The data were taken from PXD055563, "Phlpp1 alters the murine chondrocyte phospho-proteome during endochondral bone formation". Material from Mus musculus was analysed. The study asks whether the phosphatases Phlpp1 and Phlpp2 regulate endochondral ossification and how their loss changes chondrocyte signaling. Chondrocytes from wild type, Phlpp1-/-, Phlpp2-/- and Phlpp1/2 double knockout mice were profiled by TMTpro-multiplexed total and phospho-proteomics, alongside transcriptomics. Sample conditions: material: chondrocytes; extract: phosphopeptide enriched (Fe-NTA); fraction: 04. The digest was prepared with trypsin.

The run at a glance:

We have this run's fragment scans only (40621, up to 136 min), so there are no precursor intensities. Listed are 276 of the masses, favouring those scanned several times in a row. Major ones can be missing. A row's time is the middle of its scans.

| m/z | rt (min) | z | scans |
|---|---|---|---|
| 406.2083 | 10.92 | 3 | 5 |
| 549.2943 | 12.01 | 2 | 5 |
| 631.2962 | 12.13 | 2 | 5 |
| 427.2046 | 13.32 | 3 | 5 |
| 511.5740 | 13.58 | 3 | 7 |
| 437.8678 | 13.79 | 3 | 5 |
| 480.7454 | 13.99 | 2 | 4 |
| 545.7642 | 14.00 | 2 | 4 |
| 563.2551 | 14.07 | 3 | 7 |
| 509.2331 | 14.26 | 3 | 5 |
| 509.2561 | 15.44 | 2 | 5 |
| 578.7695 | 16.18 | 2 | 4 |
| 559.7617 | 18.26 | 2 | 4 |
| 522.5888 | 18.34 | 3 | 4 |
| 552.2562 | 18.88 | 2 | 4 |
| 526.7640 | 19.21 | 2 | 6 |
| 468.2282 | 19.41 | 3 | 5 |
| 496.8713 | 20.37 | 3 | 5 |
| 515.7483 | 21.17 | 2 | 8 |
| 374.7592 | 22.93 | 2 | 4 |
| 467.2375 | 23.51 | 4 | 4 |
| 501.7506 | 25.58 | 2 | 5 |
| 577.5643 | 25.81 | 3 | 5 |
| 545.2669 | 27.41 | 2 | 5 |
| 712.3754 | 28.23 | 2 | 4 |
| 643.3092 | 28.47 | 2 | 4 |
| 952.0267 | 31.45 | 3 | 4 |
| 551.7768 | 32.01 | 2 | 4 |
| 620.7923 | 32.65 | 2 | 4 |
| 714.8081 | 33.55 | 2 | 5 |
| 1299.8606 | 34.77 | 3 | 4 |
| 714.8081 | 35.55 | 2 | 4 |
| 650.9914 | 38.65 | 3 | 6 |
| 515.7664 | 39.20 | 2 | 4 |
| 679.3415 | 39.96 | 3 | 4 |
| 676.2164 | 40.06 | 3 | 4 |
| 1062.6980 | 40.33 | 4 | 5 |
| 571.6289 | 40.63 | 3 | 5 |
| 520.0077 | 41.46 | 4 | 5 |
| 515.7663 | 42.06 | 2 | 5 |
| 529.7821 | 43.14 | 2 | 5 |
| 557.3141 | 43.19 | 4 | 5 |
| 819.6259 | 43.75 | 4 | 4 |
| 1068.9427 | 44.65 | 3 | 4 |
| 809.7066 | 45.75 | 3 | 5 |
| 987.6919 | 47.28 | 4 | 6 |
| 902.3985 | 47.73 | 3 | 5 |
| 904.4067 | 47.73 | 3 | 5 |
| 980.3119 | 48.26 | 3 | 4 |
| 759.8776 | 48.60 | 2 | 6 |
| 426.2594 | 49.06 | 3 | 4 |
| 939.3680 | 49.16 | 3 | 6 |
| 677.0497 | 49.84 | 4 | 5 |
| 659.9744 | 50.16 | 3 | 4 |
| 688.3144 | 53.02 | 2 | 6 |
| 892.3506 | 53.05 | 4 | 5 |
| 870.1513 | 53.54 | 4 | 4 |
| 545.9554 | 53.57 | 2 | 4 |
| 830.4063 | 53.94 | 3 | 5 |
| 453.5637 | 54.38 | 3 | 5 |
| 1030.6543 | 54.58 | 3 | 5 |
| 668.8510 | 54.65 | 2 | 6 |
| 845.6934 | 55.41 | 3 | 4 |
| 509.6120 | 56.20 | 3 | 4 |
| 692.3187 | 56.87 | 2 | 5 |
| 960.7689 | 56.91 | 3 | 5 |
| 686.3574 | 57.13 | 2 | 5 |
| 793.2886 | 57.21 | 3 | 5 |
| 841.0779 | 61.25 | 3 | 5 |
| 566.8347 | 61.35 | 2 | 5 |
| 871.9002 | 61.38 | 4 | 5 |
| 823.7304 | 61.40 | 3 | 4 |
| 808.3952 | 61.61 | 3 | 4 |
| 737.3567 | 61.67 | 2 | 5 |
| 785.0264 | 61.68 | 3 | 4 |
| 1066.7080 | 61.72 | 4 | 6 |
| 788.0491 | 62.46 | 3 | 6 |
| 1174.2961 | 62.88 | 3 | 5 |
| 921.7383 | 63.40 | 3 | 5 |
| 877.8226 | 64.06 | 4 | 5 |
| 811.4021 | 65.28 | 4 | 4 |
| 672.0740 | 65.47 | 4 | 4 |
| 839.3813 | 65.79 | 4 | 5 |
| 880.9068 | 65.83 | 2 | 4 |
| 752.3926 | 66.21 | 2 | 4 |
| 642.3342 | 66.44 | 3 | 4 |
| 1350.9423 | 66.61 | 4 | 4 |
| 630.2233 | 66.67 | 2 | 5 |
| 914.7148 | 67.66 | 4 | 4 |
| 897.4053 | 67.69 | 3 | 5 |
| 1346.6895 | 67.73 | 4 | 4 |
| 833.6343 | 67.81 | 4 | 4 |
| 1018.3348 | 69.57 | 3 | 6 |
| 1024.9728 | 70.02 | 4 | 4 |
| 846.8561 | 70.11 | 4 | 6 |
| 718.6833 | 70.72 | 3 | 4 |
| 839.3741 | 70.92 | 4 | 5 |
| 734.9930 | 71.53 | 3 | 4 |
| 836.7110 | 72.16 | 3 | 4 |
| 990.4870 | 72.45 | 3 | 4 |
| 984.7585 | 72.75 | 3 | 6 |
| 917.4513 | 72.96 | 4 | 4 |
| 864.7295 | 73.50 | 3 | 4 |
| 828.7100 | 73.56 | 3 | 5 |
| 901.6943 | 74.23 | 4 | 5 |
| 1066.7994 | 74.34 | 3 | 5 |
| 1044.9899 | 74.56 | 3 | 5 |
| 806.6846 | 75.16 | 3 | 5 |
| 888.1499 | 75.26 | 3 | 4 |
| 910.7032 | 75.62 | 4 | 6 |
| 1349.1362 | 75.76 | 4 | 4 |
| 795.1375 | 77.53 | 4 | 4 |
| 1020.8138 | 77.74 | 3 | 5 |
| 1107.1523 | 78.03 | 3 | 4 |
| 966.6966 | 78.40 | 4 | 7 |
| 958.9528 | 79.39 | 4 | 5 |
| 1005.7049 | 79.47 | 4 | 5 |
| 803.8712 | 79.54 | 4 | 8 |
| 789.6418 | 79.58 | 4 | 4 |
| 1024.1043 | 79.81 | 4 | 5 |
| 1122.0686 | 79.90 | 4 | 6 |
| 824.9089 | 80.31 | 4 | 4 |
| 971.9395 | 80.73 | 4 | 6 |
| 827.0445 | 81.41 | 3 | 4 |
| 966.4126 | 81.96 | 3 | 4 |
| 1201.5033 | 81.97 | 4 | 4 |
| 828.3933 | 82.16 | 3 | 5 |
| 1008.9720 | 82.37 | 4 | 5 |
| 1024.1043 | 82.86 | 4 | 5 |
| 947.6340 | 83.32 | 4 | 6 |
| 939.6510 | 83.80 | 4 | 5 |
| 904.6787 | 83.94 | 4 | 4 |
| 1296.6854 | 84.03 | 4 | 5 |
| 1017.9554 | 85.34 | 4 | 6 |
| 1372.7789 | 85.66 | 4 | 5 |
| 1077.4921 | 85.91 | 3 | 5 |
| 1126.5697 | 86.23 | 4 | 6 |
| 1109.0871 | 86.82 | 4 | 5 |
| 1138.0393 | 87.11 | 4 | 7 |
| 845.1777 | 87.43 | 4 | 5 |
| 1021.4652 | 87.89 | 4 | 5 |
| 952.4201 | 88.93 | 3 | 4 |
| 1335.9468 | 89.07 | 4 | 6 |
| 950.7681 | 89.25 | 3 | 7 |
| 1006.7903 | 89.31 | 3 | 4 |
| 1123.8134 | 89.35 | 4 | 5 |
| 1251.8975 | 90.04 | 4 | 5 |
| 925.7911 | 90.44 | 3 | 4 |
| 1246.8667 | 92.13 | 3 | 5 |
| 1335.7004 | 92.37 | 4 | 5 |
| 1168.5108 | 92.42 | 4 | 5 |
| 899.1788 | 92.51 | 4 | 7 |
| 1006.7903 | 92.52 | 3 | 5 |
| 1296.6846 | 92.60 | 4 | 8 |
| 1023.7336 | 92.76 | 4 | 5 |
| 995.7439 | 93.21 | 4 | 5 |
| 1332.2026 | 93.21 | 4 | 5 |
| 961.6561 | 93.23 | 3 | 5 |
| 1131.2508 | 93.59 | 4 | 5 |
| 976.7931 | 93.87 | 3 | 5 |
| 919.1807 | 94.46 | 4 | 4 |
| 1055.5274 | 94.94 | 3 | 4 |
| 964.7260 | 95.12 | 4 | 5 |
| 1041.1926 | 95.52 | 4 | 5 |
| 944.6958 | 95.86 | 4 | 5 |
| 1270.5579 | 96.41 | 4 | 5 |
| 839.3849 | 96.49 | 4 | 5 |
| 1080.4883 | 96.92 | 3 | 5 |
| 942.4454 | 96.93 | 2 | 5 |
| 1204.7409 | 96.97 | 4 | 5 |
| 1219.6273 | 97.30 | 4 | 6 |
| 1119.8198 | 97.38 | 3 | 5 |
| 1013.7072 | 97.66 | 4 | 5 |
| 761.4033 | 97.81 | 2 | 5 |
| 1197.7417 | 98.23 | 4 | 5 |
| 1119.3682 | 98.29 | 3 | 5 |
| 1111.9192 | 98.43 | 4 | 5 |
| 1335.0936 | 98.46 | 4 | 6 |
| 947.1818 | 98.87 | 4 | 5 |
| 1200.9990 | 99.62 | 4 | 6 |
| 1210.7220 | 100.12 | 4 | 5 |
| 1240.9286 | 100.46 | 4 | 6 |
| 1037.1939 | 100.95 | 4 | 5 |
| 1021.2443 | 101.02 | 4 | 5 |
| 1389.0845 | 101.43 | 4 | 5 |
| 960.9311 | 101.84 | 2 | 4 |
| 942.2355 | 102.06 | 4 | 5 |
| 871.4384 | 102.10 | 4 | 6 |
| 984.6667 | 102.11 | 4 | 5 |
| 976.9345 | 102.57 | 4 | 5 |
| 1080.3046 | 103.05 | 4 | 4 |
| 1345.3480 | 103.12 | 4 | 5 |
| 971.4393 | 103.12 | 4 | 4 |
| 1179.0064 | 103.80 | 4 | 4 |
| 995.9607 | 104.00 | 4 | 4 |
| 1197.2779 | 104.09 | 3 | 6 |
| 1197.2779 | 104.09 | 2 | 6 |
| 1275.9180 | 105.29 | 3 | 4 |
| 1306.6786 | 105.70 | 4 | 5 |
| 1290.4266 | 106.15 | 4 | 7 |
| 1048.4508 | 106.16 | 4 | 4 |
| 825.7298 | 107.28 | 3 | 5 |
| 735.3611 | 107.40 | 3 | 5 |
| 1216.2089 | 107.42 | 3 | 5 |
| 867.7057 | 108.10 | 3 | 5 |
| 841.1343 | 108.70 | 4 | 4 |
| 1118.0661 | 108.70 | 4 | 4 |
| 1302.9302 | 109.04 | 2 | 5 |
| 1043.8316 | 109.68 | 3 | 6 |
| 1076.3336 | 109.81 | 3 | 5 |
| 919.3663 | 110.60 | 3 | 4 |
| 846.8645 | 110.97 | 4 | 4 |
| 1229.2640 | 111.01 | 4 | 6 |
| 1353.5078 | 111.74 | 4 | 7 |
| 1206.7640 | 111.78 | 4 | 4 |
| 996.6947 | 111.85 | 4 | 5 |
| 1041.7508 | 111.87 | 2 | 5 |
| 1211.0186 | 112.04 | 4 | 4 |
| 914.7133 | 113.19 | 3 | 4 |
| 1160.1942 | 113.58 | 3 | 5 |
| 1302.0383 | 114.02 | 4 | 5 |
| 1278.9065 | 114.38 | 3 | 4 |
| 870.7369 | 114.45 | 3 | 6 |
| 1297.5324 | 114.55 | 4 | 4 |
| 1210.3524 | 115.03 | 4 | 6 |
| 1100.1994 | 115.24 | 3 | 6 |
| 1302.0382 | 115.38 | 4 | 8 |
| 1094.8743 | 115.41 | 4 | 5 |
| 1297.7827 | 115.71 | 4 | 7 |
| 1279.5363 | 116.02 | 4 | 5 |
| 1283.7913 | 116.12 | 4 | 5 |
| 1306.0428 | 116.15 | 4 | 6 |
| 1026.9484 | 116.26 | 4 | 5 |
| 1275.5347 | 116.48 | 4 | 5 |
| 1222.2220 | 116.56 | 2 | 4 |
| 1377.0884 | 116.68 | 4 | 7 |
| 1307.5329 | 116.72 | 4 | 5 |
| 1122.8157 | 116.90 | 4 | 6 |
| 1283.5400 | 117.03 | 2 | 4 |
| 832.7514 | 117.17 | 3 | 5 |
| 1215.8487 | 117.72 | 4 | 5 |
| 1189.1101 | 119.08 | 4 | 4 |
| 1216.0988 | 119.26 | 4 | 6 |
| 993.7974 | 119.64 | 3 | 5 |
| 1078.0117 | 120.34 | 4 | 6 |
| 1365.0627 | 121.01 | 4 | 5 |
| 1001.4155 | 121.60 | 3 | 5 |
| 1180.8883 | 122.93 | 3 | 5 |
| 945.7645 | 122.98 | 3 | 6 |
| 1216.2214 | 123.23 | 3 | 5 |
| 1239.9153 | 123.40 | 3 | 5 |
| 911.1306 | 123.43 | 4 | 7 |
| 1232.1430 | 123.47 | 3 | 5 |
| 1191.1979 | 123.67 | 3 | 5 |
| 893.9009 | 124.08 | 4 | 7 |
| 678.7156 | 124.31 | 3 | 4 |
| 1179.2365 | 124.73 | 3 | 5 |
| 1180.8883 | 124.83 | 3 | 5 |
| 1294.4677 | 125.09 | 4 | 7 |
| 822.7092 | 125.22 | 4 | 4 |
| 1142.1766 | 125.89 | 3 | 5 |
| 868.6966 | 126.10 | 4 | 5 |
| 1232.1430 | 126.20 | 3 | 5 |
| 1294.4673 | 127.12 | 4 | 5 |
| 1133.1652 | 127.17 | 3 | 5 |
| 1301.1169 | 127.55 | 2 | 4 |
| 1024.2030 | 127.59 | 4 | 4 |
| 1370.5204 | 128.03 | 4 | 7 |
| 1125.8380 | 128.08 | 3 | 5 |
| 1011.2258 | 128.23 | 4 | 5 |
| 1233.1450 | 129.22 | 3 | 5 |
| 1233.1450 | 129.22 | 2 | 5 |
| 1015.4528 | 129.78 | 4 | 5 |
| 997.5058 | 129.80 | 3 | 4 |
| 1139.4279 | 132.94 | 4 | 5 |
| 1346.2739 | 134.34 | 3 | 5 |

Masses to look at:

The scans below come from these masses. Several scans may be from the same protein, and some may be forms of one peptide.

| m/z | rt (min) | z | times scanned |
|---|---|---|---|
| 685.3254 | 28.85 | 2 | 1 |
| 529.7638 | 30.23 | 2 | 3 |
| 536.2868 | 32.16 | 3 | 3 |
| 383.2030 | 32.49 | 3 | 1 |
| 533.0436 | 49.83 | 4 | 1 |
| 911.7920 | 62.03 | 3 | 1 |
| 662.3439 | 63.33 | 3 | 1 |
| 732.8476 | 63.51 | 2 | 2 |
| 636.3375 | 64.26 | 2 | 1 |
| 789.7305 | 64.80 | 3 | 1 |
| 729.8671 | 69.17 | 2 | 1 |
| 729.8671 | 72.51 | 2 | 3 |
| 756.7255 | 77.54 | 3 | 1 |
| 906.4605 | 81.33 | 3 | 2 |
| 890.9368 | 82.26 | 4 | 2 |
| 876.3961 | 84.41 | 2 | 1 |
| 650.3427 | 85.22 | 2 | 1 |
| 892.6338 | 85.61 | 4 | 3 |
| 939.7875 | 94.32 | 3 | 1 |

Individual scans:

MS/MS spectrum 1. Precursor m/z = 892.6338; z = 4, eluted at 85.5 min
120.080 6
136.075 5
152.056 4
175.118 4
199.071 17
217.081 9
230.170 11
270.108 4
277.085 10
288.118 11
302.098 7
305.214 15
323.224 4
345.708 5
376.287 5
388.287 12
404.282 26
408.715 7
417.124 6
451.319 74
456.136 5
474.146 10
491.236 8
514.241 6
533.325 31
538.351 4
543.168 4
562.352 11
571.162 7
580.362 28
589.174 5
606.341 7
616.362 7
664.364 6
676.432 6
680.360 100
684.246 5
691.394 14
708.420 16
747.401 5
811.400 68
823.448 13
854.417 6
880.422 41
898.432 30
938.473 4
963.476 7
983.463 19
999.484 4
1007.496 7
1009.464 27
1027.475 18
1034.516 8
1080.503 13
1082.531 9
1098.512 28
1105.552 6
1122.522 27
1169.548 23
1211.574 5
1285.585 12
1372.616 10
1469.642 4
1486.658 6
Assigned peaks: 136.075 (immonium Y) | 199.071 (internal SE-H2O) | 217.081 (internal SE) | 270.108 (internal SEA-H2O) | 277.085 (internal EM(ox)) | 288.118 (internal SEA) | 302.098 (internal GED) | 305.214 (tag ion) | 345.708 (y3-H2O++) | 376.287 (a1) | 404.282 (b1) | 451.319 (y1) | 533.325 (b2) | 562.352 (y2-H2O) | 580.362 (y2) | 616.362 (b3-CH4SO) | 680.360 (b3) | 691.394 (y3-NH3) | 708.420 (y3) | 747.401 (b4-CH4SO) | 811.400 (b4) | 823.448 (y4) | 880.422 (b5-H2O) | 898.432 (b5) | 938.473 (y5) | 963.476 (b6-CH4SO) | 999.484 (a6) | 1007.496 (y6-H3PO4) | 1009.464 (b6-H2O) | 1027.475 (b6) | 1034.516 (b7-CH4SO) | 1080.503 (b7-H2O) | 1098.512 (b7) | 1105.552 (b8-CH4SO) | 1122.522 (y7-H3PO4) | 1169.548 (b8) | 1285.585 (y8-H3PO4) | 1372.616 (y9-H3PO4) | 1486.658 (y10-H3PO4)
Top hit: (tmtpro)-VEM(ox)MSEAALN(deam)GNGEDLNSYDS(ph)DDQEK(tmtpro) with an M+1 precursor
Match probability: 45%
Also possible: (tmtpro)-VEM(ox)MSEAALNGN(deam)GEDLNSYDS(ph)DDQEK(tmtpro) with an M+1 precursor (prob. 40%)

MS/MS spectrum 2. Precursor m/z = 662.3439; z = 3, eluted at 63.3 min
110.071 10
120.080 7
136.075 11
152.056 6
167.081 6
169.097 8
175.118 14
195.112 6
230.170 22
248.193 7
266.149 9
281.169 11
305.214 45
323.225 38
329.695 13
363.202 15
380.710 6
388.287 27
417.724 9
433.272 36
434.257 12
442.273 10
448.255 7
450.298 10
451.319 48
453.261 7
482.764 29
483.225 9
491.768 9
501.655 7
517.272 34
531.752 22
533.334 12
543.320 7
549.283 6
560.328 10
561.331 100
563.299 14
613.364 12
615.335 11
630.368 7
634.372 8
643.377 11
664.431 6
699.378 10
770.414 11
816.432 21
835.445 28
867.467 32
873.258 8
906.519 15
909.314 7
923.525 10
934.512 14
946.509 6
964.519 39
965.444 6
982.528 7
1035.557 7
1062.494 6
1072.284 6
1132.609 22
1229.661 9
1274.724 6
Assigned peaks: 169.097 (internal PA) | 175.118 (y1) | 195.112 (internal PP) | 266.149 (internal PPA) | 305.214 (tag ion) | 363.202 (internal PPPA) | 433.272 (b1) | 482.764 (y10-H3PO4++) | 483.225 (y9++) | 517.272 (y5) | 531.752 (y10++) | 533.334 (a2) | 543.320 (b2-H2O) | 561.331 (b2) | 615.335 (y13-H3PO4++) | 699.378 (y7-H3PO4) | 770.414 (y8-H3PO4) | 867.467 (y9-H3PO4) | 923.525 (b6) | 964.519 (y10-H3PO4) | 965.444 (y9) | 1035.557 (y11-H3PO4) | 1062.494 (y10) | 1132.609 (y12-H3PO4) | 1229.661 (y13-H3PO4)
Top hit: (tmtpro)-QQPPPAPPALS(ph)PASSR
Match probability: 98%

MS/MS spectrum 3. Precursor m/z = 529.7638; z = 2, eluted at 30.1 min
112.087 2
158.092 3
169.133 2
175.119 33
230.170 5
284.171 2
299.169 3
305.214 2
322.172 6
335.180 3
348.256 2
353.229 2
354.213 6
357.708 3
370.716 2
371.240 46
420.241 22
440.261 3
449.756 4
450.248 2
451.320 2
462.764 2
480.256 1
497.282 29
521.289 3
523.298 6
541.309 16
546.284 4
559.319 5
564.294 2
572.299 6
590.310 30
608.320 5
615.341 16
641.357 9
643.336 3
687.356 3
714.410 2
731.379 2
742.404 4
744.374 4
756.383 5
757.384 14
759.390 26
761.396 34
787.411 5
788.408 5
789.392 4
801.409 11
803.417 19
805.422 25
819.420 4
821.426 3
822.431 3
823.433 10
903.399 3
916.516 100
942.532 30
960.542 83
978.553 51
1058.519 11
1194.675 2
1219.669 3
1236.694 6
Assigned peaks: -
Top hit: not identified

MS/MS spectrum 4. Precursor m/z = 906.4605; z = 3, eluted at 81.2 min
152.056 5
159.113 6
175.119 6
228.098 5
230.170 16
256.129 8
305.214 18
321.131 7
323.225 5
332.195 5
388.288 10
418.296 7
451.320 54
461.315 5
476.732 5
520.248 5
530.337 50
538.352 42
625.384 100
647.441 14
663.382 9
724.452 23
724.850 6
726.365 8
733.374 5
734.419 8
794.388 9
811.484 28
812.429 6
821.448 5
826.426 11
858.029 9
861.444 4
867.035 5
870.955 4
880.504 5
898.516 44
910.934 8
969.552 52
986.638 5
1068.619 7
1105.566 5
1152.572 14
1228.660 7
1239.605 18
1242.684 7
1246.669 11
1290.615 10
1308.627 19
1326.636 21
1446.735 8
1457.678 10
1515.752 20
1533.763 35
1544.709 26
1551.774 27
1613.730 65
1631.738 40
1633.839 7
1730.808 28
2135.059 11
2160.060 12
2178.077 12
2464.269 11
Assigned peaks: 256.129 (internal PSA) | 305.214 (tag ion) | 451.320 (y1) | 461.315 (b1) | 476.732 (b6-H2O++) | 520.248 (b7-H2O++) | 530.337 (b2-H3PO4) | 538.352 (y2) | 625.384 (y3) | 724.452 (y4) | 794.388 (b4-H2O) | 811.484 (y5) | 861.444 (b15-H3PO4++) | 880.504 (y6-H2O) | 898.516 (y6) | 969.552 (y7) | 1068.619 (y8) | 1152.572 (b8-H2O) | 1239.605 (b9-H2O) | 1242.684 (y10) | 1246.669 (b10-H3PO4) | 1326.636 (b10-H2O) | 1457.678 (b11-H2O) | 1544.709 (b12-H2O) | 1551.774 (b13-H3PO4) | 1631.738 (b13-H2O) | 1730.808 (b14-H2O)
Top hit: (tmtpro)-RS(ph)PSASSLSSMSSVASSVSSK(tmtpro)
Match probability: 90%

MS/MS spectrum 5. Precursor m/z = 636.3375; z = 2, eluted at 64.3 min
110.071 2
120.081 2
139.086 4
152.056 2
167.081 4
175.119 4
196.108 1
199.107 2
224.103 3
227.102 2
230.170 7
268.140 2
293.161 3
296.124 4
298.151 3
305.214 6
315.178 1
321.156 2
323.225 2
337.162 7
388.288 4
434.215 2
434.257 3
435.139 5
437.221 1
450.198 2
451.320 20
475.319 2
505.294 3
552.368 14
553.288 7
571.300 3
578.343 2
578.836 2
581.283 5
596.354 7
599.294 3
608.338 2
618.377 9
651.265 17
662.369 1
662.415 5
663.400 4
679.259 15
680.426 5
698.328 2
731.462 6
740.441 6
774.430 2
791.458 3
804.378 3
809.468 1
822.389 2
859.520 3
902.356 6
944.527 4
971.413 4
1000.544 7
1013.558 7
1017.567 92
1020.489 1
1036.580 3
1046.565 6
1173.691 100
Assigned peaks: 175.119 (y1) | 305.214 (tag ion) | 315.178 (y3-H3PO4) | 434.257 (b1) | 505.294 (b2) | 618.377 (b3) | 731.462 (b4) | 740.441 (y7-H3PO4) | 859.520 (b5)
Top hit: (tmtpro)-EALLQAS(ph)R
Match probability: 90%

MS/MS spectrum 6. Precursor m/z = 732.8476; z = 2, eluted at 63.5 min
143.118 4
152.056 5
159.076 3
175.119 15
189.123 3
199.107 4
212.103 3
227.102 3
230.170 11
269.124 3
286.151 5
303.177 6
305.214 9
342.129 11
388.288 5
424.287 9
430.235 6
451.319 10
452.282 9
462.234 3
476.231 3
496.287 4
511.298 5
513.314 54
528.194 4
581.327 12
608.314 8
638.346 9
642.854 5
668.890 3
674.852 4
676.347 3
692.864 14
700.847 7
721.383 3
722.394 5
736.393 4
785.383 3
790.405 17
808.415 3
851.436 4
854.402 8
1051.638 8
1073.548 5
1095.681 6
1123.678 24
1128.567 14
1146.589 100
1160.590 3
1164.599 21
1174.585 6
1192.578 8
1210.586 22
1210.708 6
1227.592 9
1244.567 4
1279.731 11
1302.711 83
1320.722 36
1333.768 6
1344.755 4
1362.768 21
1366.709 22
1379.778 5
Assigned peaks: 175.119 (y1) | 286.151 (y2-NH3) | 303.177 (y2) | 305.214 (tag ion) | 424.287 (a1) | 452.282 (b1) | 496.287 (y4-NH3) | 513.314 (y4) | 581.327 (b2) | 638.346 (b3) | 700.847 (p-CH4SO++) | 721.383 (b4-CH4SO) | 785.383 (b4) | 854.402 (b5-H3PO4)
Top hit: (tmtpro)-FEGM(ox)S(ph)PLQR
Match probability: 99%

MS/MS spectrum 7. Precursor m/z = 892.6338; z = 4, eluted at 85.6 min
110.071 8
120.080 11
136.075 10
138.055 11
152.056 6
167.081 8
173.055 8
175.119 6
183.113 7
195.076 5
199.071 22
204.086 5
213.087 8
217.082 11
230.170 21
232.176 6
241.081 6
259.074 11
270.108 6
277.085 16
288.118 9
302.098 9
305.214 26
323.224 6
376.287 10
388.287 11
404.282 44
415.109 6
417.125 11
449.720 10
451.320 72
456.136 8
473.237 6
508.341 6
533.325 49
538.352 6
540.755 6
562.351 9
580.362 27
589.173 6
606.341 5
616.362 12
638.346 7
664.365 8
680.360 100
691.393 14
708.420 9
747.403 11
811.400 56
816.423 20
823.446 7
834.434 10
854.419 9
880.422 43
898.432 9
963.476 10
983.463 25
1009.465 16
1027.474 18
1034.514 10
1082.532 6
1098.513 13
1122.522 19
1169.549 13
Assigned peaks: 136.075 (immonium Y) | 173.055 (internal N(deam)G) | 199.071 (internal SE-H2O) | 217.082 (internal SE) | 259.074 (internal EM(ox)-H2O) | 270.108 (internal SEA-H2O) | 277.085 (internal EM(ox)) | 288.118 (internal SEA) | 302.098 (internal GED) | 305.214 (tag ion) | 376.287 (a1) | 404.282 (b1) | 451.320 (y1) | 533.325 (b2) | 562.351 (y2-H2O) | 580.362 (y2) | 616.362 (b3-CH4SO) | 680.360 (b3) | 691.393 (y3-NH3) | 708.420 (y3) | 747.403 (b4-CH4SO) | 811.400 (b4) | 823.446 (y4) | 834.434 (b5-CH4SO) | 880.422 (b5-H2O) | 898.432 (b5) | 963.476 (b6-CH4SO) | 1009.465 (b6-H2O) | 1027.474 (b6) | 1034.514 (b7-CH4SO) | 1098.513 (b7) | 1122.522 (y7-H2O) | 1169.549 (b8)
Top hit: (tmtpro)-VEM(ox)MSEAALN(deam)GNGEDLNS(ph)YDSDDQEK(tmtpro) with an M+1 precursor
Match probability: 40%
Also possible: (tmtpro)-VEM(ox)MSEAALNGN(deam)GEDLNS(ph)YDSDDQEK(tmtpro) with an M+1 precursor (prob. 35%); (tmtpro)-VEM(ox)MSEAALNGNGEDLNSYDS(ph)DDQEK(tmtpro) with an M+2 precursor (prob. 10%); (tmtpro)-VEM(ox)MSEAALNGNGEDLN(deam)S(ph)YDSDDQEK(tmtpro) with an M+1 precursor (prob. 5%)

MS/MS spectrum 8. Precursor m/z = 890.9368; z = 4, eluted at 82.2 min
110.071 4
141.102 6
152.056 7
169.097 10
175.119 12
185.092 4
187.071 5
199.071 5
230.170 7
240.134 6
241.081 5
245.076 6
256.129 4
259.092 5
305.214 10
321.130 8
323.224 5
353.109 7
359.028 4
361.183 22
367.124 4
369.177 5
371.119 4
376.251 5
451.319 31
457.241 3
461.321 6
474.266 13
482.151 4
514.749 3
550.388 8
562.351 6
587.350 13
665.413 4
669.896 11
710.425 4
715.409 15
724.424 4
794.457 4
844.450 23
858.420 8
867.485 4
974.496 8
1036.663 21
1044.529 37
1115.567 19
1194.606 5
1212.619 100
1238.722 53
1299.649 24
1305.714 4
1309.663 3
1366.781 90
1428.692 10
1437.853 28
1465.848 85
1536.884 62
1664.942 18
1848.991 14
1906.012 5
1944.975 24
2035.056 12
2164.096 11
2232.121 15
Assigned peaks: 141.102 (internal PA-CO) | 169.097 (internal PA) | 175.119 (y1) | 185.092 (internal SP) | 187.071 (internal GE) | 240.134 (internal PAA) | 241.081 (internal EE-H2O) | 256.129 (internal SPA) | 259.092 (internal EE) | 305.214 (tag ion) | 361.183 (y3) | 369.177 (internal PAAE) | 376.251 (b1) | 457.241 (y4-NH3) | 461.321 (b3++) | 474.266 (y4) | 562.351 (b5++) | 587.350 (y5) | 715.409 (y6) | 724.424 (b8-H2O++) | 844.450 (y7) | 867.485 (b11-H3PO4++) | 1036.663 (b4) | 1044.529 (y9) | 1115.567 (y10) | 1194.606 (y11-H2O) | 1212.619 (y11) | 1238.722 (b6) | 1299.649 (y12) | 1366.781 (b7) | 1428.692 (y13) | 1437.853 (a8) | 1465.848 (b8) | 1536.884 (b9) | 1664.942 (b10) | 1848.991 (b12-H3PO4) | 1906.012 (b13-H3PO4) | 2035.056 (b14-H3PO4) | 2164.096 (b15-H3PO4)
Top hit: (tmtpro)-ALK(tmtpro)DSDQVAQS(ph)DGEESPAAEEQLLGER
Match probability: 99%

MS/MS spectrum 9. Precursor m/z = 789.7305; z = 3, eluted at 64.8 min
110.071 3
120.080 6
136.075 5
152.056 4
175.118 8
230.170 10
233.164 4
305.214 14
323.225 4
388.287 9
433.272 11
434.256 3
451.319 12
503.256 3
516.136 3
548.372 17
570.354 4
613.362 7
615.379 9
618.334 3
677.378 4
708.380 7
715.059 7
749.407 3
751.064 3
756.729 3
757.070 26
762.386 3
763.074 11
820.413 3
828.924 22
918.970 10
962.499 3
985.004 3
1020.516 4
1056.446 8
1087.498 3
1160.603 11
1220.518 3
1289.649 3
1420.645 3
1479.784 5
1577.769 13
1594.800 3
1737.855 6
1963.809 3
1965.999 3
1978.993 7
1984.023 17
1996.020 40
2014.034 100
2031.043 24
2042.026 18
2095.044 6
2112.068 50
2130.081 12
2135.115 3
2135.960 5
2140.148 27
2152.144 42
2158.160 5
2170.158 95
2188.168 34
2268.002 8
Assigned peaks: 120.080 (immonium F) | 175.118 (y1) | 305.214 (tag ion) | 433.272 (b1) | 613.362 (b3-H3PO4) | 757.070 (p-H3PO4+++) | 762.386 (y7) | 820.413 (y15-NH3++) | 828.924 (y15++) | 918.970 (y17-H3PO4++) | 962.499 (y9) | 1160.603 (y11) | 1289.649 (y12)
Top hit: (tmtpro)-QPT(ph)PNREPTSLAGPSQFR
Match probability: 90%

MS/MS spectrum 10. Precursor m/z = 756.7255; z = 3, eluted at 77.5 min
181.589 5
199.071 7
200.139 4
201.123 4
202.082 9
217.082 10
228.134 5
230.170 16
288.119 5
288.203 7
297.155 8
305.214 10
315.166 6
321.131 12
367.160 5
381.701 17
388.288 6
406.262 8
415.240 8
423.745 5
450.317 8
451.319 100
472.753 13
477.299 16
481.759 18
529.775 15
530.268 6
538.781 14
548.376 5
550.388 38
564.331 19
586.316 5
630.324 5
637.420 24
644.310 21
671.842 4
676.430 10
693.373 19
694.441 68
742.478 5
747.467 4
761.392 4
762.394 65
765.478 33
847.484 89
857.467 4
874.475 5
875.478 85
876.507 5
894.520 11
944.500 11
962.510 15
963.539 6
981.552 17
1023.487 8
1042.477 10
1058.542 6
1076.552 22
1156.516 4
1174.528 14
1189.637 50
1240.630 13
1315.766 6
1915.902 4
Assigned peaks: 199.071 (internal SE-H2O) | 200.139 (internal NL-CO) | 201.123 (internal IS) | 202.082 (internal SN) | 217.082 (internal SE) | 228.134 (internal NL) | 288.119 (internal ASE) | 297.155 (internal ISN-H2O) | 305.214 (tag ion) | 315.166 (internal ISN) | 406.262 (b1) | 451.319 (y1) | 477.299 (b2) | 550.388 (y2) | 564.331 (b3) | 637.420 (y3) | 676.430 (y4-H2O) | 693.373 (b4) | 694.441 (y4) | 747.467 (y5-H2O) | 762.394 (b5-H3PO4) | 765.478 (y5) | 875.478 (b6-H3PO4) | 876.507 (y6-H2O) | 894.520 (y6) | 962.510 (b7-H3PO4) | 963.539 (y7-H2O) | 981.552 (y7) | 1042.477 (b7-H2O) | 1076.552 (b8-H3PO4) | 1156.516 (b8-H2O) | 1174.528 (b8) | 1189.637 (b9-H3PO4)
Top hit: (tmtpro)-TASES(ph)ISNLSEAGSVK(tmtpro)
Match probability: 99%

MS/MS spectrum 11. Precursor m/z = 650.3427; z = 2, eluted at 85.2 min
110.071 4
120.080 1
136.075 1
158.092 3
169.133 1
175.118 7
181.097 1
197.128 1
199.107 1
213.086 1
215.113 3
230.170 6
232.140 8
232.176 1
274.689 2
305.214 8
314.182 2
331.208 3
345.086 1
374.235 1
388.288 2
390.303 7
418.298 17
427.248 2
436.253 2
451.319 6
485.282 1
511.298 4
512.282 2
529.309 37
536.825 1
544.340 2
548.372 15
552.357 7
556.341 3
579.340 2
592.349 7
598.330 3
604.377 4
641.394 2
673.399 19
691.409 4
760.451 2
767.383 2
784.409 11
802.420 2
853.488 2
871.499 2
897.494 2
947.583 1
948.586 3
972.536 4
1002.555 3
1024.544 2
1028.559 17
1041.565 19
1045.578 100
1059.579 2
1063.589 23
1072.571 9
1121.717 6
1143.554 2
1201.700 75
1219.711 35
Assigned peaks: 158.092 (y1-NH3) | 175.118 (y1) | 215.113 (y2-NH3) | 232.140 (y2) | 305.214 (tag ion) | 314.182 (y3-NH3) | 331.208 (y3) | 390.303 (a1) | 418.298 (b1) | 511.298 (y5-H2O) | 512.282 (y5-NH3) | 529.309 (y5) | 598.330 (y6-H3PO4) | 604.377 (b2) | 673.399 (b3-H3PO4) | 784.409 (y7-H3PO4) | 871.499 (b5-H3PO4)
Top hit: (tmtpro)-IWS(ph)PTVGR
Match probability: 99%

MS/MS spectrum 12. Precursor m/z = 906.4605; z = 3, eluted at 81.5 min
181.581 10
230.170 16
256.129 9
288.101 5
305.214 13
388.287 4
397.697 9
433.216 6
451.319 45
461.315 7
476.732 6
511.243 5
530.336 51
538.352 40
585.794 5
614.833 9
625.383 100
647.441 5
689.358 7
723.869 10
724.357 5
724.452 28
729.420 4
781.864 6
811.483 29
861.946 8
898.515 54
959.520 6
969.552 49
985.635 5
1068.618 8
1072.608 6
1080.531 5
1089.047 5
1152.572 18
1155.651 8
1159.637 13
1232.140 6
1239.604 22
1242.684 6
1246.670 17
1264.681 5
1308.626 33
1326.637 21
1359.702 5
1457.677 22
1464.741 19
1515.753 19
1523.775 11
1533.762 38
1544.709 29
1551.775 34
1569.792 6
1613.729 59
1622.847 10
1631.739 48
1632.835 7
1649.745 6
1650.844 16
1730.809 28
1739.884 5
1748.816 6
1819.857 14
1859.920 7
The same precursor as scan 4 and at about the same time. Recurring here: scan 4's y2, y3, y4, y5, y6, y7, y8 and y10.
Assigned peaks: 256.129 (internal PSA) | 305.214 (tag ion) | 397.697 (b4-H2O++) | 433.216 (b5-H2O++) | 451.319 (y1) | 461.315 (b1) | 476.732 (b6-H2O++) | 530.336 (b2-H3PO4) | 538.352 (y2) | 585.794 (b8++) | 625.383 (y3) | 689.358 (b11-H3PO4++) | 724.452 (y4) | 781.864 (b12++) | 811.483 (y5) | 898.515 (y6) | 959.520 (b7-H3PO4) | 969.552 (y7) | 1068.618 (y8) | 1072.608 (b8-H3PO4) | 1152.572 (b8-H2O) | 1155.651 (y9) | 1159.637 (b9-H3PO4) | 1239.604 (b9-H2O) | 1242.684 (y10) | 1246.670 (b10-H3PO4) | 1326.637 (b10-H2O) | 1457.677 (b11-H2O) | 1464.741 (b12-H3PO4) | 1544.709 (b12-H2O) | 1551.775 (b13-H3PO4) | 1631.739 (b13-H2O) | 1649.745 (b13) | 1650.844 (b14-H3PO4) | 1730.809 (b14-H2O) | 1748.816 (b14) | 1819.857 (b15)
Top hit: (tmtpro)-RS(ph)PSASSLSSMSSVASSVSSK(tmtpro)
Match probability: 70%
Also possible: (tmtpro)-RSPSAS(ph)SLSSMSSVASSVSSK(tmtpro) (prob. 20%); (tmtpro)-RSPSASS(ph)LSSMSSVASSVSSK(tmtpro) (prob. 5%)

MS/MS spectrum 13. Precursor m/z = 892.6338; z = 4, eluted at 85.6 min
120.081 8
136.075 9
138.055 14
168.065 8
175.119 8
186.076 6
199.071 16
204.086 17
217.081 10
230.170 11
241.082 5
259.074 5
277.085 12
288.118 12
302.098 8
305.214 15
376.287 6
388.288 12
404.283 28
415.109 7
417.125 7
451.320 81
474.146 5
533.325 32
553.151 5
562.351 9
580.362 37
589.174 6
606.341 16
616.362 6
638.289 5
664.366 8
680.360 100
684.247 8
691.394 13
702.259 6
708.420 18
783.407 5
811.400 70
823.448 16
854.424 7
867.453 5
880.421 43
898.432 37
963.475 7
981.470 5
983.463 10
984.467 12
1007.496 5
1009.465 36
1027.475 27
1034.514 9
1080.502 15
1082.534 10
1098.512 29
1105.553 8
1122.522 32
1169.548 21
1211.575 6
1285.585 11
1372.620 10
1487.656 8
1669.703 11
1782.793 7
Assigned peaks: 136.075 (immonium Y) | 199.071 (internal SE-H2O) | 217.081 (internal SE) | 259.074 (internal EM(ox)-H2O) | 277.085 (internal EM(ox)) | 288.118 (internal SEA) | 302.098 (internal GED) | 305.214 (tag ion) | 376.287 (a1) | 404.283 (b1) | 451.320 (y1) | 533.325 (b2) | 562.351 (y2-H2O) | 580.362 (y2) | 616.362 (b3-CH4SO) | 680.360 (b3) | 691.394 (y3-NH3) | 708.420 (y3) | 783.407 (a4) | 811.400 (b4) | 823.448 (y4) | 880.421 (b5-H2O) | 898.432 (b5) | 963.475 (b6-CH4SO) | 1007.496 (y6-H3PO4) | 1009.465 (b6-H2O) | 1027.475 (b6) | 1034.514 (b7-CH4SO) | 1080.502 (b7-H2O) | 1098.512 (b7) | 1105.553 (b8-CH4SO) | 1122.522 (y7-H3PO4) | 1169.548 (b8) | 1285.585 (y8-H3PO4) | 1372.620 (y9-H3PO4)
Top hit: (tmtpro)-VEM(ox)MSEAALN(deam)GNGEDLNSYDS(ph)DDQEK(tmtpro) with an M+1 precursor
Match probability: 40%
Also possible: (tmtpro)-VEM(ox)MSEAALNGN(deam)GEDLNSYDS(ph)DDQEK(tmtpro) with an M+1 precursor (prob. 35%); (tmtpro)-VEM(ox)MSEAALNGNGEDLN(deam)SYDS(ph)DDQEK(tmtpro) with an M+1 precursor (prob. 15%)

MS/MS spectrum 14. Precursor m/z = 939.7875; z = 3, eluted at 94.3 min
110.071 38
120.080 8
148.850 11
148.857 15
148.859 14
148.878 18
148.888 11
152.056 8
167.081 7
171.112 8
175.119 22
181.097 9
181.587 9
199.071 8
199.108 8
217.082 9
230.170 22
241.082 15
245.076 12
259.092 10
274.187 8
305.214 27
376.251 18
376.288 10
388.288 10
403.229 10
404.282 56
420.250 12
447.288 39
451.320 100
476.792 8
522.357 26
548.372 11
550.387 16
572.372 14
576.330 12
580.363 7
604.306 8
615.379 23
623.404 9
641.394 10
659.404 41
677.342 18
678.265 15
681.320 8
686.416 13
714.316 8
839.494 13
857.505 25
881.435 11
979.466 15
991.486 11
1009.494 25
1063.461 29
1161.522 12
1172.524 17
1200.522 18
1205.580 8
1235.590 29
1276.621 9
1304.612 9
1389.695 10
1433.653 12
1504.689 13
Assigned peaks: 175.119 (y1) | 274.187 (y2) | 305.214 (tag ion) | 376.288 (a1) | 403.229 (y3) | 404.282 (b1) | 572.372 (b3) | 641.394 (b4-H2O) | 659.404 (b4) | 681.320 (y5) | 839.494 (b6-H2O) | 857.505 (b6) | 881.435 (y7) | 991.486 (y9-H2O) | 1009.494 (y9) | 1235.590 (y11) | 1304.612 (y12-H3PO4) | 1433.653 (y13-H3PO4) | 1504.689 (y14-H3PO4)
Top hit: (tmtpro)-VPASPTLSSAAES(ph)PEGASLYDEVR
Match probability: 90%

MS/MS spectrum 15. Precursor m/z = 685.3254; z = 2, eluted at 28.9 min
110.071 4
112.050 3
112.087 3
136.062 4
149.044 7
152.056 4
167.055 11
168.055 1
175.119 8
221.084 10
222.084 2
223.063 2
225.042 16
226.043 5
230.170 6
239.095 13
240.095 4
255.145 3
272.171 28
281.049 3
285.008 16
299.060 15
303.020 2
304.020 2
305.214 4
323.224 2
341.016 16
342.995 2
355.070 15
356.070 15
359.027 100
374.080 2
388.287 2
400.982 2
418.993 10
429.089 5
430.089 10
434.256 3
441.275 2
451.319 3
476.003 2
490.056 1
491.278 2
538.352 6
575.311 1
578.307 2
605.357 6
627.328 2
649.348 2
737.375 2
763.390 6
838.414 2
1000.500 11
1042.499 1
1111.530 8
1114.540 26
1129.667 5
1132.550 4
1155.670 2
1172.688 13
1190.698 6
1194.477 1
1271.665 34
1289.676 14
Assigned peaks: 112.087 (immonium R-NH3) | 175.119 (y1) | 255.145 (y2-NH3) | 272.171 (y2) | 305.214 (tag ion) | 434.256 (b1) | 491.278 (b2) | 578.307 (b3) | 649.348 (b4) | 763.390 (b6) | 838.414 (y10-H3PO4) | 1000.500 (b9-H3PO4)
Top hit: (tmtpro)-EGSAGGPGT(ph)PR
Match probability: 90%

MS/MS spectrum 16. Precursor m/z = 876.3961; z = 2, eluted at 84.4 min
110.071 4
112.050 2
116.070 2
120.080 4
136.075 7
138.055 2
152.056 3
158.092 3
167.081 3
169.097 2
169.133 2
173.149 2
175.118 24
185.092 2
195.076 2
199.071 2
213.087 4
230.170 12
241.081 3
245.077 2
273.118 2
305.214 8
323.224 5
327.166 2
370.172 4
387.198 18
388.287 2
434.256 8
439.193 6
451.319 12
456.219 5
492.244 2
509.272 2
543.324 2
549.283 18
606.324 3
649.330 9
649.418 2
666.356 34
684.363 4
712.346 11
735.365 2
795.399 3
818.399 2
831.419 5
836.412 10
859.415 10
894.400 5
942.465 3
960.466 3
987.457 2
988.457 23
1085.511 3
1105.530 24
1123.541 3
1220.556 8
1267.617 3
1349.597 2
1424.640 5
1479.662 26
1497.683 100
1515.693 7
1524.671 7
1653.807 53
Assigned peaks: 120.080 (immonium F) | 136.075 (immonium Y) | 158.092 (y1-NH3) | 175.118 (y1) | 273.118 (y2-NH3) | 305.214 (tag ion) | 370.172 (y3-NH3) | 387.198 (y3) | 434.256 (b1) | 456.219 (y4-H3PO4) | 549.283 (b2) | 666.356 (y6-H3PO4) | 712.346 (b3) | 795.399 (y7-H3PO4) | 831.419 (a4) | 859.415 (b4) | 942.465 (y8-H3PO4) | 960.466 (a5) | 988.457 (b5) | 1085.511 (b6) | 1105.530 (y9-H3PO4) | 1220.556 (y10-H3PO4) | 1267.617 (b8-H3PO4)
Top hit: (tmtpro)-EDYFEPIS(ph)PDR
Match probability: 99%

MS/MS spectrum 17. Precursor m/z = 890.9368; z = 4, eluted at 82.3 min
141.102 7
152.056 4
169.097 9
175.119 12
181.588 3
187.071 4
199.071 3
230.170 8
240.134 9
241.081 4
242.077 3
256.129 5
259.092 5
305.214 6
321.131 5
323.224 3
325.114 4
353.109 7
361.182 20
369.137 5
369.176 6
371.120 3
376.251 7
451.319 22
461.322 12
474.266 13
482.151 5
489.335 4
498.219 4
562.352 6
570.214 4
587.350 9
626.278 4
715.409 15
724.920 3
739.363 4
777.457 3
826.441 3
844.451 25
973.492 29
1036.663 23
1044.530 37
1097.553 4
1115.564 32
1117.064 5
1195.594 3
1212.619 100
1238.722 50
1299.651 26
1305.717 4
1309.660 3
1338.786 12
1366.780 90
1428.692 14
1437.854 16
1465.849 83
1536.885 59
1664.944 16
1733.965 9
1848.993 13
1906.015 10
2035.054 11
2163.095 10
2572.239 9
The same precursor as scan 8 and at about the same time. The peaks in common include scan 8's y5, y6, y7, y9, y10, y11, y12 and y13.
Assigned peaks: 141.102 (internal PA-CO) | 169.097 (internal PA) | 175.119 (y1) | 187.071 (internal GE) | 240.134 (internal PAA) | 241.081 (internal EE-H2O) | 256.129 (internal SPA) | 259.092 (internal EE) | 305.214 (tag ion) | 361.182 (y3) | 369.176 (internal PAAE) | 376.251 (b1) | 461.322 (b3++) | 474.266 (y4) | 489.335 (b2) | 498.219 (internal PAAEE) | 562.352 (b5++) | 587.350 (y5) | 626.278 (internal PAAEEQ) | 715.409 (y6) | 724.920 (b8-NH3++) | 826.441 (y7-H2O) | 844.451 (y7) | 973.492 (y8) | 1036.663 (b4) | 1044.530 (y9) | 1097.553 (y10-H2O) | 1115.564 (y10) | 1195.594 (y11-NH3) | 1212.619 (y11) | 1238.722 (b6) | 1299.651 (y12) | 1338.786 (a7) | 1366.780 (b7) | 1428.692 (y13) | 1437.854 (a8) | 1465.849 (b8) | 1536.885 (b9) | 1664.944 (b10) | 1733.965 (b11-H3PO4) | 1848.993 (b12-H3PO4) | 1906.015 (b13-H3PO4) | 2035.054 (b14-H3PO4)
Top hit: (tmtpro)-ALK(tmtpro)DSDQVAQS(ph)DGEESPAAEEQLLGER
Match probability: 99%

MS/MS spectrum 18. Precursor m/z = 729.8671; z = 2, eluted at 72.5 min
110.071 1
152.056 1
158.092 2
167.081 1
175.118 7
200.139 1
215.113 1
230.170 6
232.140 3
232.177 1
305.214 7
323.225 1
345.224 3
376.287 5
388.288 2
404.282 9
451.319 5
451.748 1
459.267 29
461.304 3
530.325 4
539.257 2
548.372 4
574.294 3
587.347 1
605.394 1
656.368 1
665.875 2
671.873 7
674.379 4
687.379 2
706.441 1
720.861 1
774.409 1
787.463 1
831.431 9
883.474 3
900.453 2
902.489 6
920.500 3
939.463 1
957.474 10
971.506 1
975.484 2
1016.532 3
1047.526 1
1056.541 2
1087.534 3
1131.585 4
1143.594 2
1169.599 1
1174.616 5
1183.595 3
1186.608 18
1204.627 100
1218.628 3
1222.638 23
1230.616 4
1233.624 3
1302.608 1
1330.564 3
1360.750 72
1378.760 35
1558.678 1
Assigned peaks: 158.092 (y1-NH3) | 175.118 (y1) | 215.113 (y2-NH3) | 232.140 (y2) | 305.214 (tag ion) | 345.224 (y3) | 376.287 (a1) | 404.282 (b1) | 459.267 (y4) | 461.304 (b2) | 530.325 (b3-H3PO4) | 574.294 (y5) | 587.347 (b4-H3PO4) | 674.379 (b5-H3PO4) | 687.379 (y6) | 720.861 (p-H2O++) | 774.409 (y7) | 787.463 (b6-H3PO4) | 831.431 (y8) | 900.453 (y9-H3PO4) | 902.489 (b7-H3PO4) | 957.474 (y10-H3PO4) | 1016.532 (b8-H3PO4)
Top hit: (tmtpro)-VGS(ph)GSLDNLGR
Match probability: 99%

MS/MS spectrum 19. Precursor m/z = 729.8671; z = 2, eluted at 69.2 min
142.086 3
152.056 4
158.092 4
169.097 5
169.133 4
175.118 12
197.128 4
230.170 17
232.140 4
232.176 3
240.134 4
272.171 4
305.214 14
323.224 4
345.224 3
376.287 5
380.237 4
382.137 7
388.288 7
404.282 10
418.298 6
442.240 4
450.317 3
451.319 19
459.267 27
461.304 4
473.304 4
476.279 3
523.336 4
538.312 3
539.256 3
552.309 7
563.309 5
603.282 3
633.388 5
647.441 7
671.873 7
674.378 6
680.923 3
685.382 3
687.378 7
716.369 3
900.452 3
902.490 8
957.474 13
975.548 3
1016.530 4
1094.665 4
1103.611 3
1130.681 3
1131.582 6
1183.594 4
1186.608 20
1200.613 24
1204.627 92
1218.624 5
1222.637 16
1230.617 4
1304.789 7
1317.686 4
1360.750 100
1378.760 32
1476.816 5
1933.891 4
Same precursor as scan 18, but 3 min earlier. A modification may sit on another residue here, which would move the fragments between the two sites. The peaks in common include scan 18's b1, b2, y1, y2, y3, y4 and y6.
Assigned peaks: 158.092 (y1-NH3) | 175.118 (y1) | 232.140 (y2) | 305.214 (tag ion) | 345.224 (y3) | 376.287 (a1) | 404.282 (b1) | 442.240 (y4-NH3) | 459.267 (y4) | 461.304 (b2) | 674.378 (b5-H3PO4) | 687.378 (y6) | 900.452 (y9-H3PO4) | 902.490 (b7-H3PO4) | 957.474 (y10-H3PO4) | 1016.530 (b8-H3PO4)
Top hit: (tmtpro)-VGSGS(ph)LDNLGR
Match probability: 60%
Also possible: (tmtpro)-VGS(ph)GSLDNLGR (prob. 40%)

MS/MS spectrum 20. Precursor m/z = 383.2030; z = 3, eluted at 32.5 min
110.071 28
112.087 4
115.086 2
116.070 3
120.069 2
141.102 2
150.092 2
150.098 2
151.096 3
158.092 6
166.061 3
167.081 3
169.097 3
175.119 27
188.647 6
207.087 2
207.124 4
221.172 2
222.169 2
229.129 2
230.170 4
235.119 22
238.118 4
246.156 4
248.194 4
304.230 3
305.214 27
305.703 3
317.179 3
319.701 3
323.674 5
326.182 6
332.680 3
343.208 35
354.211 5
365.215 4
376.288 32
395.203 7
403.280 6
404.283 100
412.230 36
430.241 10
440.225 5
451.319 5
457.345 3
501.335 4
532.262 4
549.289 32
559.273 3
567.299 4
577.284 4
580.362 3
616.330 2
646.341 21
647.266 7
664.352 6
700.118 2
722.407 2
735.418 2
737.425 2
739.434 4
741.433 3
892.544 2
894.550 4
Assigned peaks: 110.071 (immonium H) | 112.087 (immonium R-NH3) | 141.102 (internal PA-CO) | 158.092 (y1-NH3) | 169.097 (internal PA) | 175.119 (y1) | 207.124 (internal PH-CO) | 229.129 (y2-NH3) | 235.119 (internal PH) | 246.156 (y2) | 305.214 (tag ion) | 319.701 (b3++) | 323.674 (y6-H3PO4++) | 326.182 (y3-NH3) | 343.208 (y3) | 354.211 (b4-H3PO4++) | 376.288 (a1) | 404.283 (b1) | 412.230 (y4-H3PO4) | 501.335 (b2) | 549.289 (y5-H3PO4) | 646.341 (y6-H3PO4) | 647.266 (y5)
Top hit: (tmtpro)-VPHS(ph)PAR
Match probability: 99%

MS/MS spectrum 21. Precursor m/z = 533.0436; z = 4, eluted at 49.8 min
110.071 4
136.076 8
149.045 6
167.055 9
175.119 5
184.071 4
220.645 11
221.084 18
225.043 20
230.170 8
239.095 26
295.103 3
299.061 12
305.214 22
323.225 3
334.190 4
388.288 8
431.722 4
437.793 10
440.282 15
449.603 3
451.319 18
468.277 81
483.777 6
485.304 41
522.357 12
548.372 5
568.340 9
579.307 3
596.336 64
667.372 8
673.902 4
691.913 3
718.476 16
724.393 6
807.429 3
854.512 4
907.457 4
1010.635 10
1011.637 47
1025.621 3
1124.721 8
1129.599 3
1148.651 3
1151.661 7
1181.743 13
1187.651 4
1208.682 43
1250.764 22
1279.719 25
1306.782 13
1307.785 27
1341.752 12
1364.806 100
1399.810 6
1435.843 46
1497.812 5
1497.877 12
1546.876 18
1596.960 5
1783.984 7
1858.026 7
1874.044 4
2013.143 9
Assigned peaks: 110.071 (immonium H) | 136.076 (immonium Y) | 305.214 (tag ion) | 437.793 (y5++) | 440.282 (a1) | 451.319 (y1) | 468.277 (b1) | 522.357 (y2) | 568.340 (a2) | 579.307 (b2-NH3) | 596.336 (b2) | 667.372 (b3) | 718.476 (y4) | 724.393 (b4) | 907.457 (b7-H3PO4) | 1011.637 (y6) | 1124.721 (y7) | 1181.743 (y8) | 1250.764 (y9-H3PO4) | 1307.785 (y10-H3PO4) | 1364.806 (y11-H3PO4) | 1435.843 (y12-H3PO4)
Top hit: (tmtpro)-YQAGGS(ph)GIHRPVAK(tmtpro)
Match probability: 99%

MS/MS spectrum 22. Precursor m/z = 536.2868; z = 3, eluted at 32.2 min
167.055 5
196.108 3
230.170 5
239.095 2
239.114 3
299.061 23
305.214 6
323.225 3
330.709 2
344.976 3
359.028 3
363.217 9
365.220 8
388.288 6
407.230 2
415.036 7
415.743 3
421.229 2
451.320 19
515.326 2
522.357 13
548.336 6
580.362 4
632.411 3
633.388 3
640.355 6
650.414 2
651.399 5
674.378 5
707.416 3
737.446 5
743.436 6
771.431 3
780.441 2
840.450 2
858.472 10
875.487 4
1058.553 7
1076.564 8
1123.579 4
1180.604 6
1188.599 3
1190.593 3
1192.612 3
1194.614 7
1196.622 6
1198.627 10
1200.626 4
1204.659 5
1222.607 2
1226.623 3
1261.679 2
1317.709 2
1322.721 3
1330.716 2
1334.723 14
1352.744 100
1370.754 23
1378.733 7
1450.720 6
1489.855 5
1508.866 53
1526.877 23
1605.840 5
Assigned peaks: 305.214 (tag ion) | 330.709 (b3++) | 365.220 (b4-H3PO4++) | 451.320 (y1) | 515.326 (b2-NH3) | 580.362 (y2) | 632.411 (a3) | 633.388 (y3-H2O) | 651.399 (y3) | 780.441 (y4) | 858.472 (b5-H3PO4) | 1058.553 (b7-H3PO4)
Top hit: (tmtpro)-RAQS(ph)EAEK(tmtpro)
Match probability: 90%

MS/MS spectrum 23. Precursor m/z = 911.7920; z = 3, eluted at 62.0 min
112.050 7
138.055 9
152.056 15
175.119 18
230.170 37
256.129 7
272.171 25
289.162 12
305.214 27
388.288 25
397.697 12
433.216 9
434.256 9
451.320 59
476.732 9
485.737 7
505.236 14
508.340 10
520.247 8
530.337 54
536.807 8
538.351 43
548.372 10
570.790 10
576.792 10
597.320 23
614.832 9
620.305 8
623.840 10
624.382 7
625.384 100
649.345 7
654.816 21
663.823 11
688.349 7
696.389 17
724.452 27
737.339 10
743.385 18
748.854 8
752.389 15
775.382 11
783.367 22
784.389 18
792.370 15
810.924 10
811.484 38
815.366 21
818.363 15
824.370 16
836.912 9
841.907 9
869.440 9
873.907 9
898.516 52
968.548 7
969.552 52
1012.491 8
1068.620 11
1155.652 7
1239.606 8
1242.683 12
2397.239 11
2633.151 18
Against scan 4, this peptide measures about 15.99 Da heavier. Shared peaks include scan 4's y2, y3, y4, y5, y6, y7, y8 and y10.
Assigned peaks: 256.129 (internal PSA) | 305.214 (tag ion) | 397.697 (b4-H2O++) | 433.216 (b5-H2O++) | 451.320 (y1) | 476.732 (b6-H2O++) | 485.737 (b6++) | 520.247 (b7-H2O++) | 530.337 (b2-H3PO4) | 536.807 (b8-H3PO4++) | 538.351 (y2) | 576.792 (b8-H2O++) | 620.305 (b9-H2O++) | 623.840 (b10-H3PO4++) | 625.384 (y3) | 663.823 (b10-H2O++) | 724.452 (y4) | 737.339 (b11-H2O++) | 784.389 (b13-H3PO4++) | 811.484 (y5) | 824.370 (b13-H2O++) | 869.440 (b15-H3PO4++) | 873.907 (b14-H2O++) | 898.516 (y6) | 969.552 (y7) | 1068.620 (y8) | 1155.652 (y9) | 1239.606 (b9-H2O) | 1242.683 (y10)
Top hit: (tmtpro)-RS(ph)PSASSLSSM(ox)SSVASSVSSK(tmtpro)
Match probability: 75%
Also possible: (tmtpro)-RSPSAS(ph)SLSSM(ox)SSVASSVSSK(tmtpro) (prob. 20%)

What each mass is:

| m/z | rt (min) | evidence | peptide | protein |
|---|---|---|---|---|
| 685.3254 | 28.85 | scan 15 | (tmtpro)-EGSAGGPGT(ph)PR | Smtn |
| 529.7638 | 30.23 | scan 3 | unknown | - |
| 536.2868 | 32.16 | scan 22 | (tmtpro)-RAQS(ph)EAEK(tmtpro) | Msn |
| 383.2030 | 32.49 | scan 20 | (tmtpro)-VPHS(ph)PAR | Ppfia1 |
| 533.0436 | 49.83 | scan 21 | (tmtpro)-YQAGGS(ph)GIHRPVAK(tmtpro) | Rrp12 |
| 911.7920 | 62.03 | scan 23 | (tmtpro)-RS(ph)PSASSLSSM(ox)SSVASSVSSK(tmtpro) (site uncertain) | Clip1 |
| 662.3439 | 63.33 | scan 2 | (tmtpro)-QQPPPAPPALS(ph)PASSR | Sox11 |
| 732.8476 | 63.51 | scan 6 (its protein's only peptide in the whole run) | (tmtpro)-FEGM(ox)S(ph)PLQR | Bola1 (rests on one peptide) |
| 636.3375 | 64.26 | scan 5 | (tmtpro)-EALLQAS(ph)R | Msn |
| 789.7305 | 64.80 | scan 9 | (tmtpro)-QPT(ph)PNREPTSLAGPSQFR | Smtn |
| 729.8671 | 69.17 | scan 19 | (tmtpro)-VGSGS(ph)LDNLGR (site uncertain) | Ppfia1 |
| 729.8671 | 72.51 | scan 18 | (tmtpro)-VGS(ph)GSLDNLGR | Ppfia1 |
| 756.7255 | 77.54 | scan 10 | (tmtpro)-TASES(ph)ISNLSEAGSVK(tmtpro) | Clip1 |
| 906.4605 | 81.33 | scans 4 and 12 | (tmtpro)-RS(ph)PSASSLSSMSSVASSVSSK(tmtpro) | Clip1 |
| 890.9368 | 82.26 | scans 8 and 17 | (tmtpro)-ALK(tmtpro)DSDQVAQS(ph)DGEESPAAEEQLLGER | Sec31a |
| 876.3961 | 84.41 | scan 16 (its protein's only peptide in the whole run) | (tmtpro)-EDYFEPIS(ph)PDR | Virma (rests on one peptide) |
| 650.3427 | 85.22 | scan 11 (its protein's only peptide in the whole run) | (tmtpro)-IWS(ph)PTVGR | Tmem131 (rests on one peptide) |
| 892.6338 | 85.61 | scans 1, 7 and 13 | (tmtpro)-VEM(ox)MSEAALN(deam)GNGEDLNSYDS(ph)DDQEK(tmtpro) with an M+1 precursor (uncertain) | Clip1 |
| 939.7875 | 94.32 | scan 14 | (tmtpro)-VPASPTLSSAAES(ph)PEGASLYDEVR | Sox11 |

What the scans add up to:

- Scans 1, 4, 7, 10, 12, 13 and 23: 3 peptides of CAP-Gly domain-containing linker protein 1 (Clip1, Q922J3). These scans cover residues 190-205, 308-328 and 1297-1322 of its 1391 residues.
- Scans 2 and 14: 2 peptides of Transcription factor SOX-11 (Sox11, Q7M6Y2). These scans cover residues 241-264 and 279-294 of its 395 residues.
- Scans 5 and 22: 2 peptides of Moesin (Msn, P26041). These scans cover residues 381-388 and 401-408 of its 577 residues.
- Scans 9 and 15: 2 peptides of Smoothelin (Smtn, Q921U8). These scans cover residues 307-324 and 780-790 of its 923 residues.
- Scans 18, 19 and 20: 2 peptides of Liprin-alpha 1 (Ppfia1, B8QI33). These scans cover residues 688-698 and 729-735 of its 1267 residues.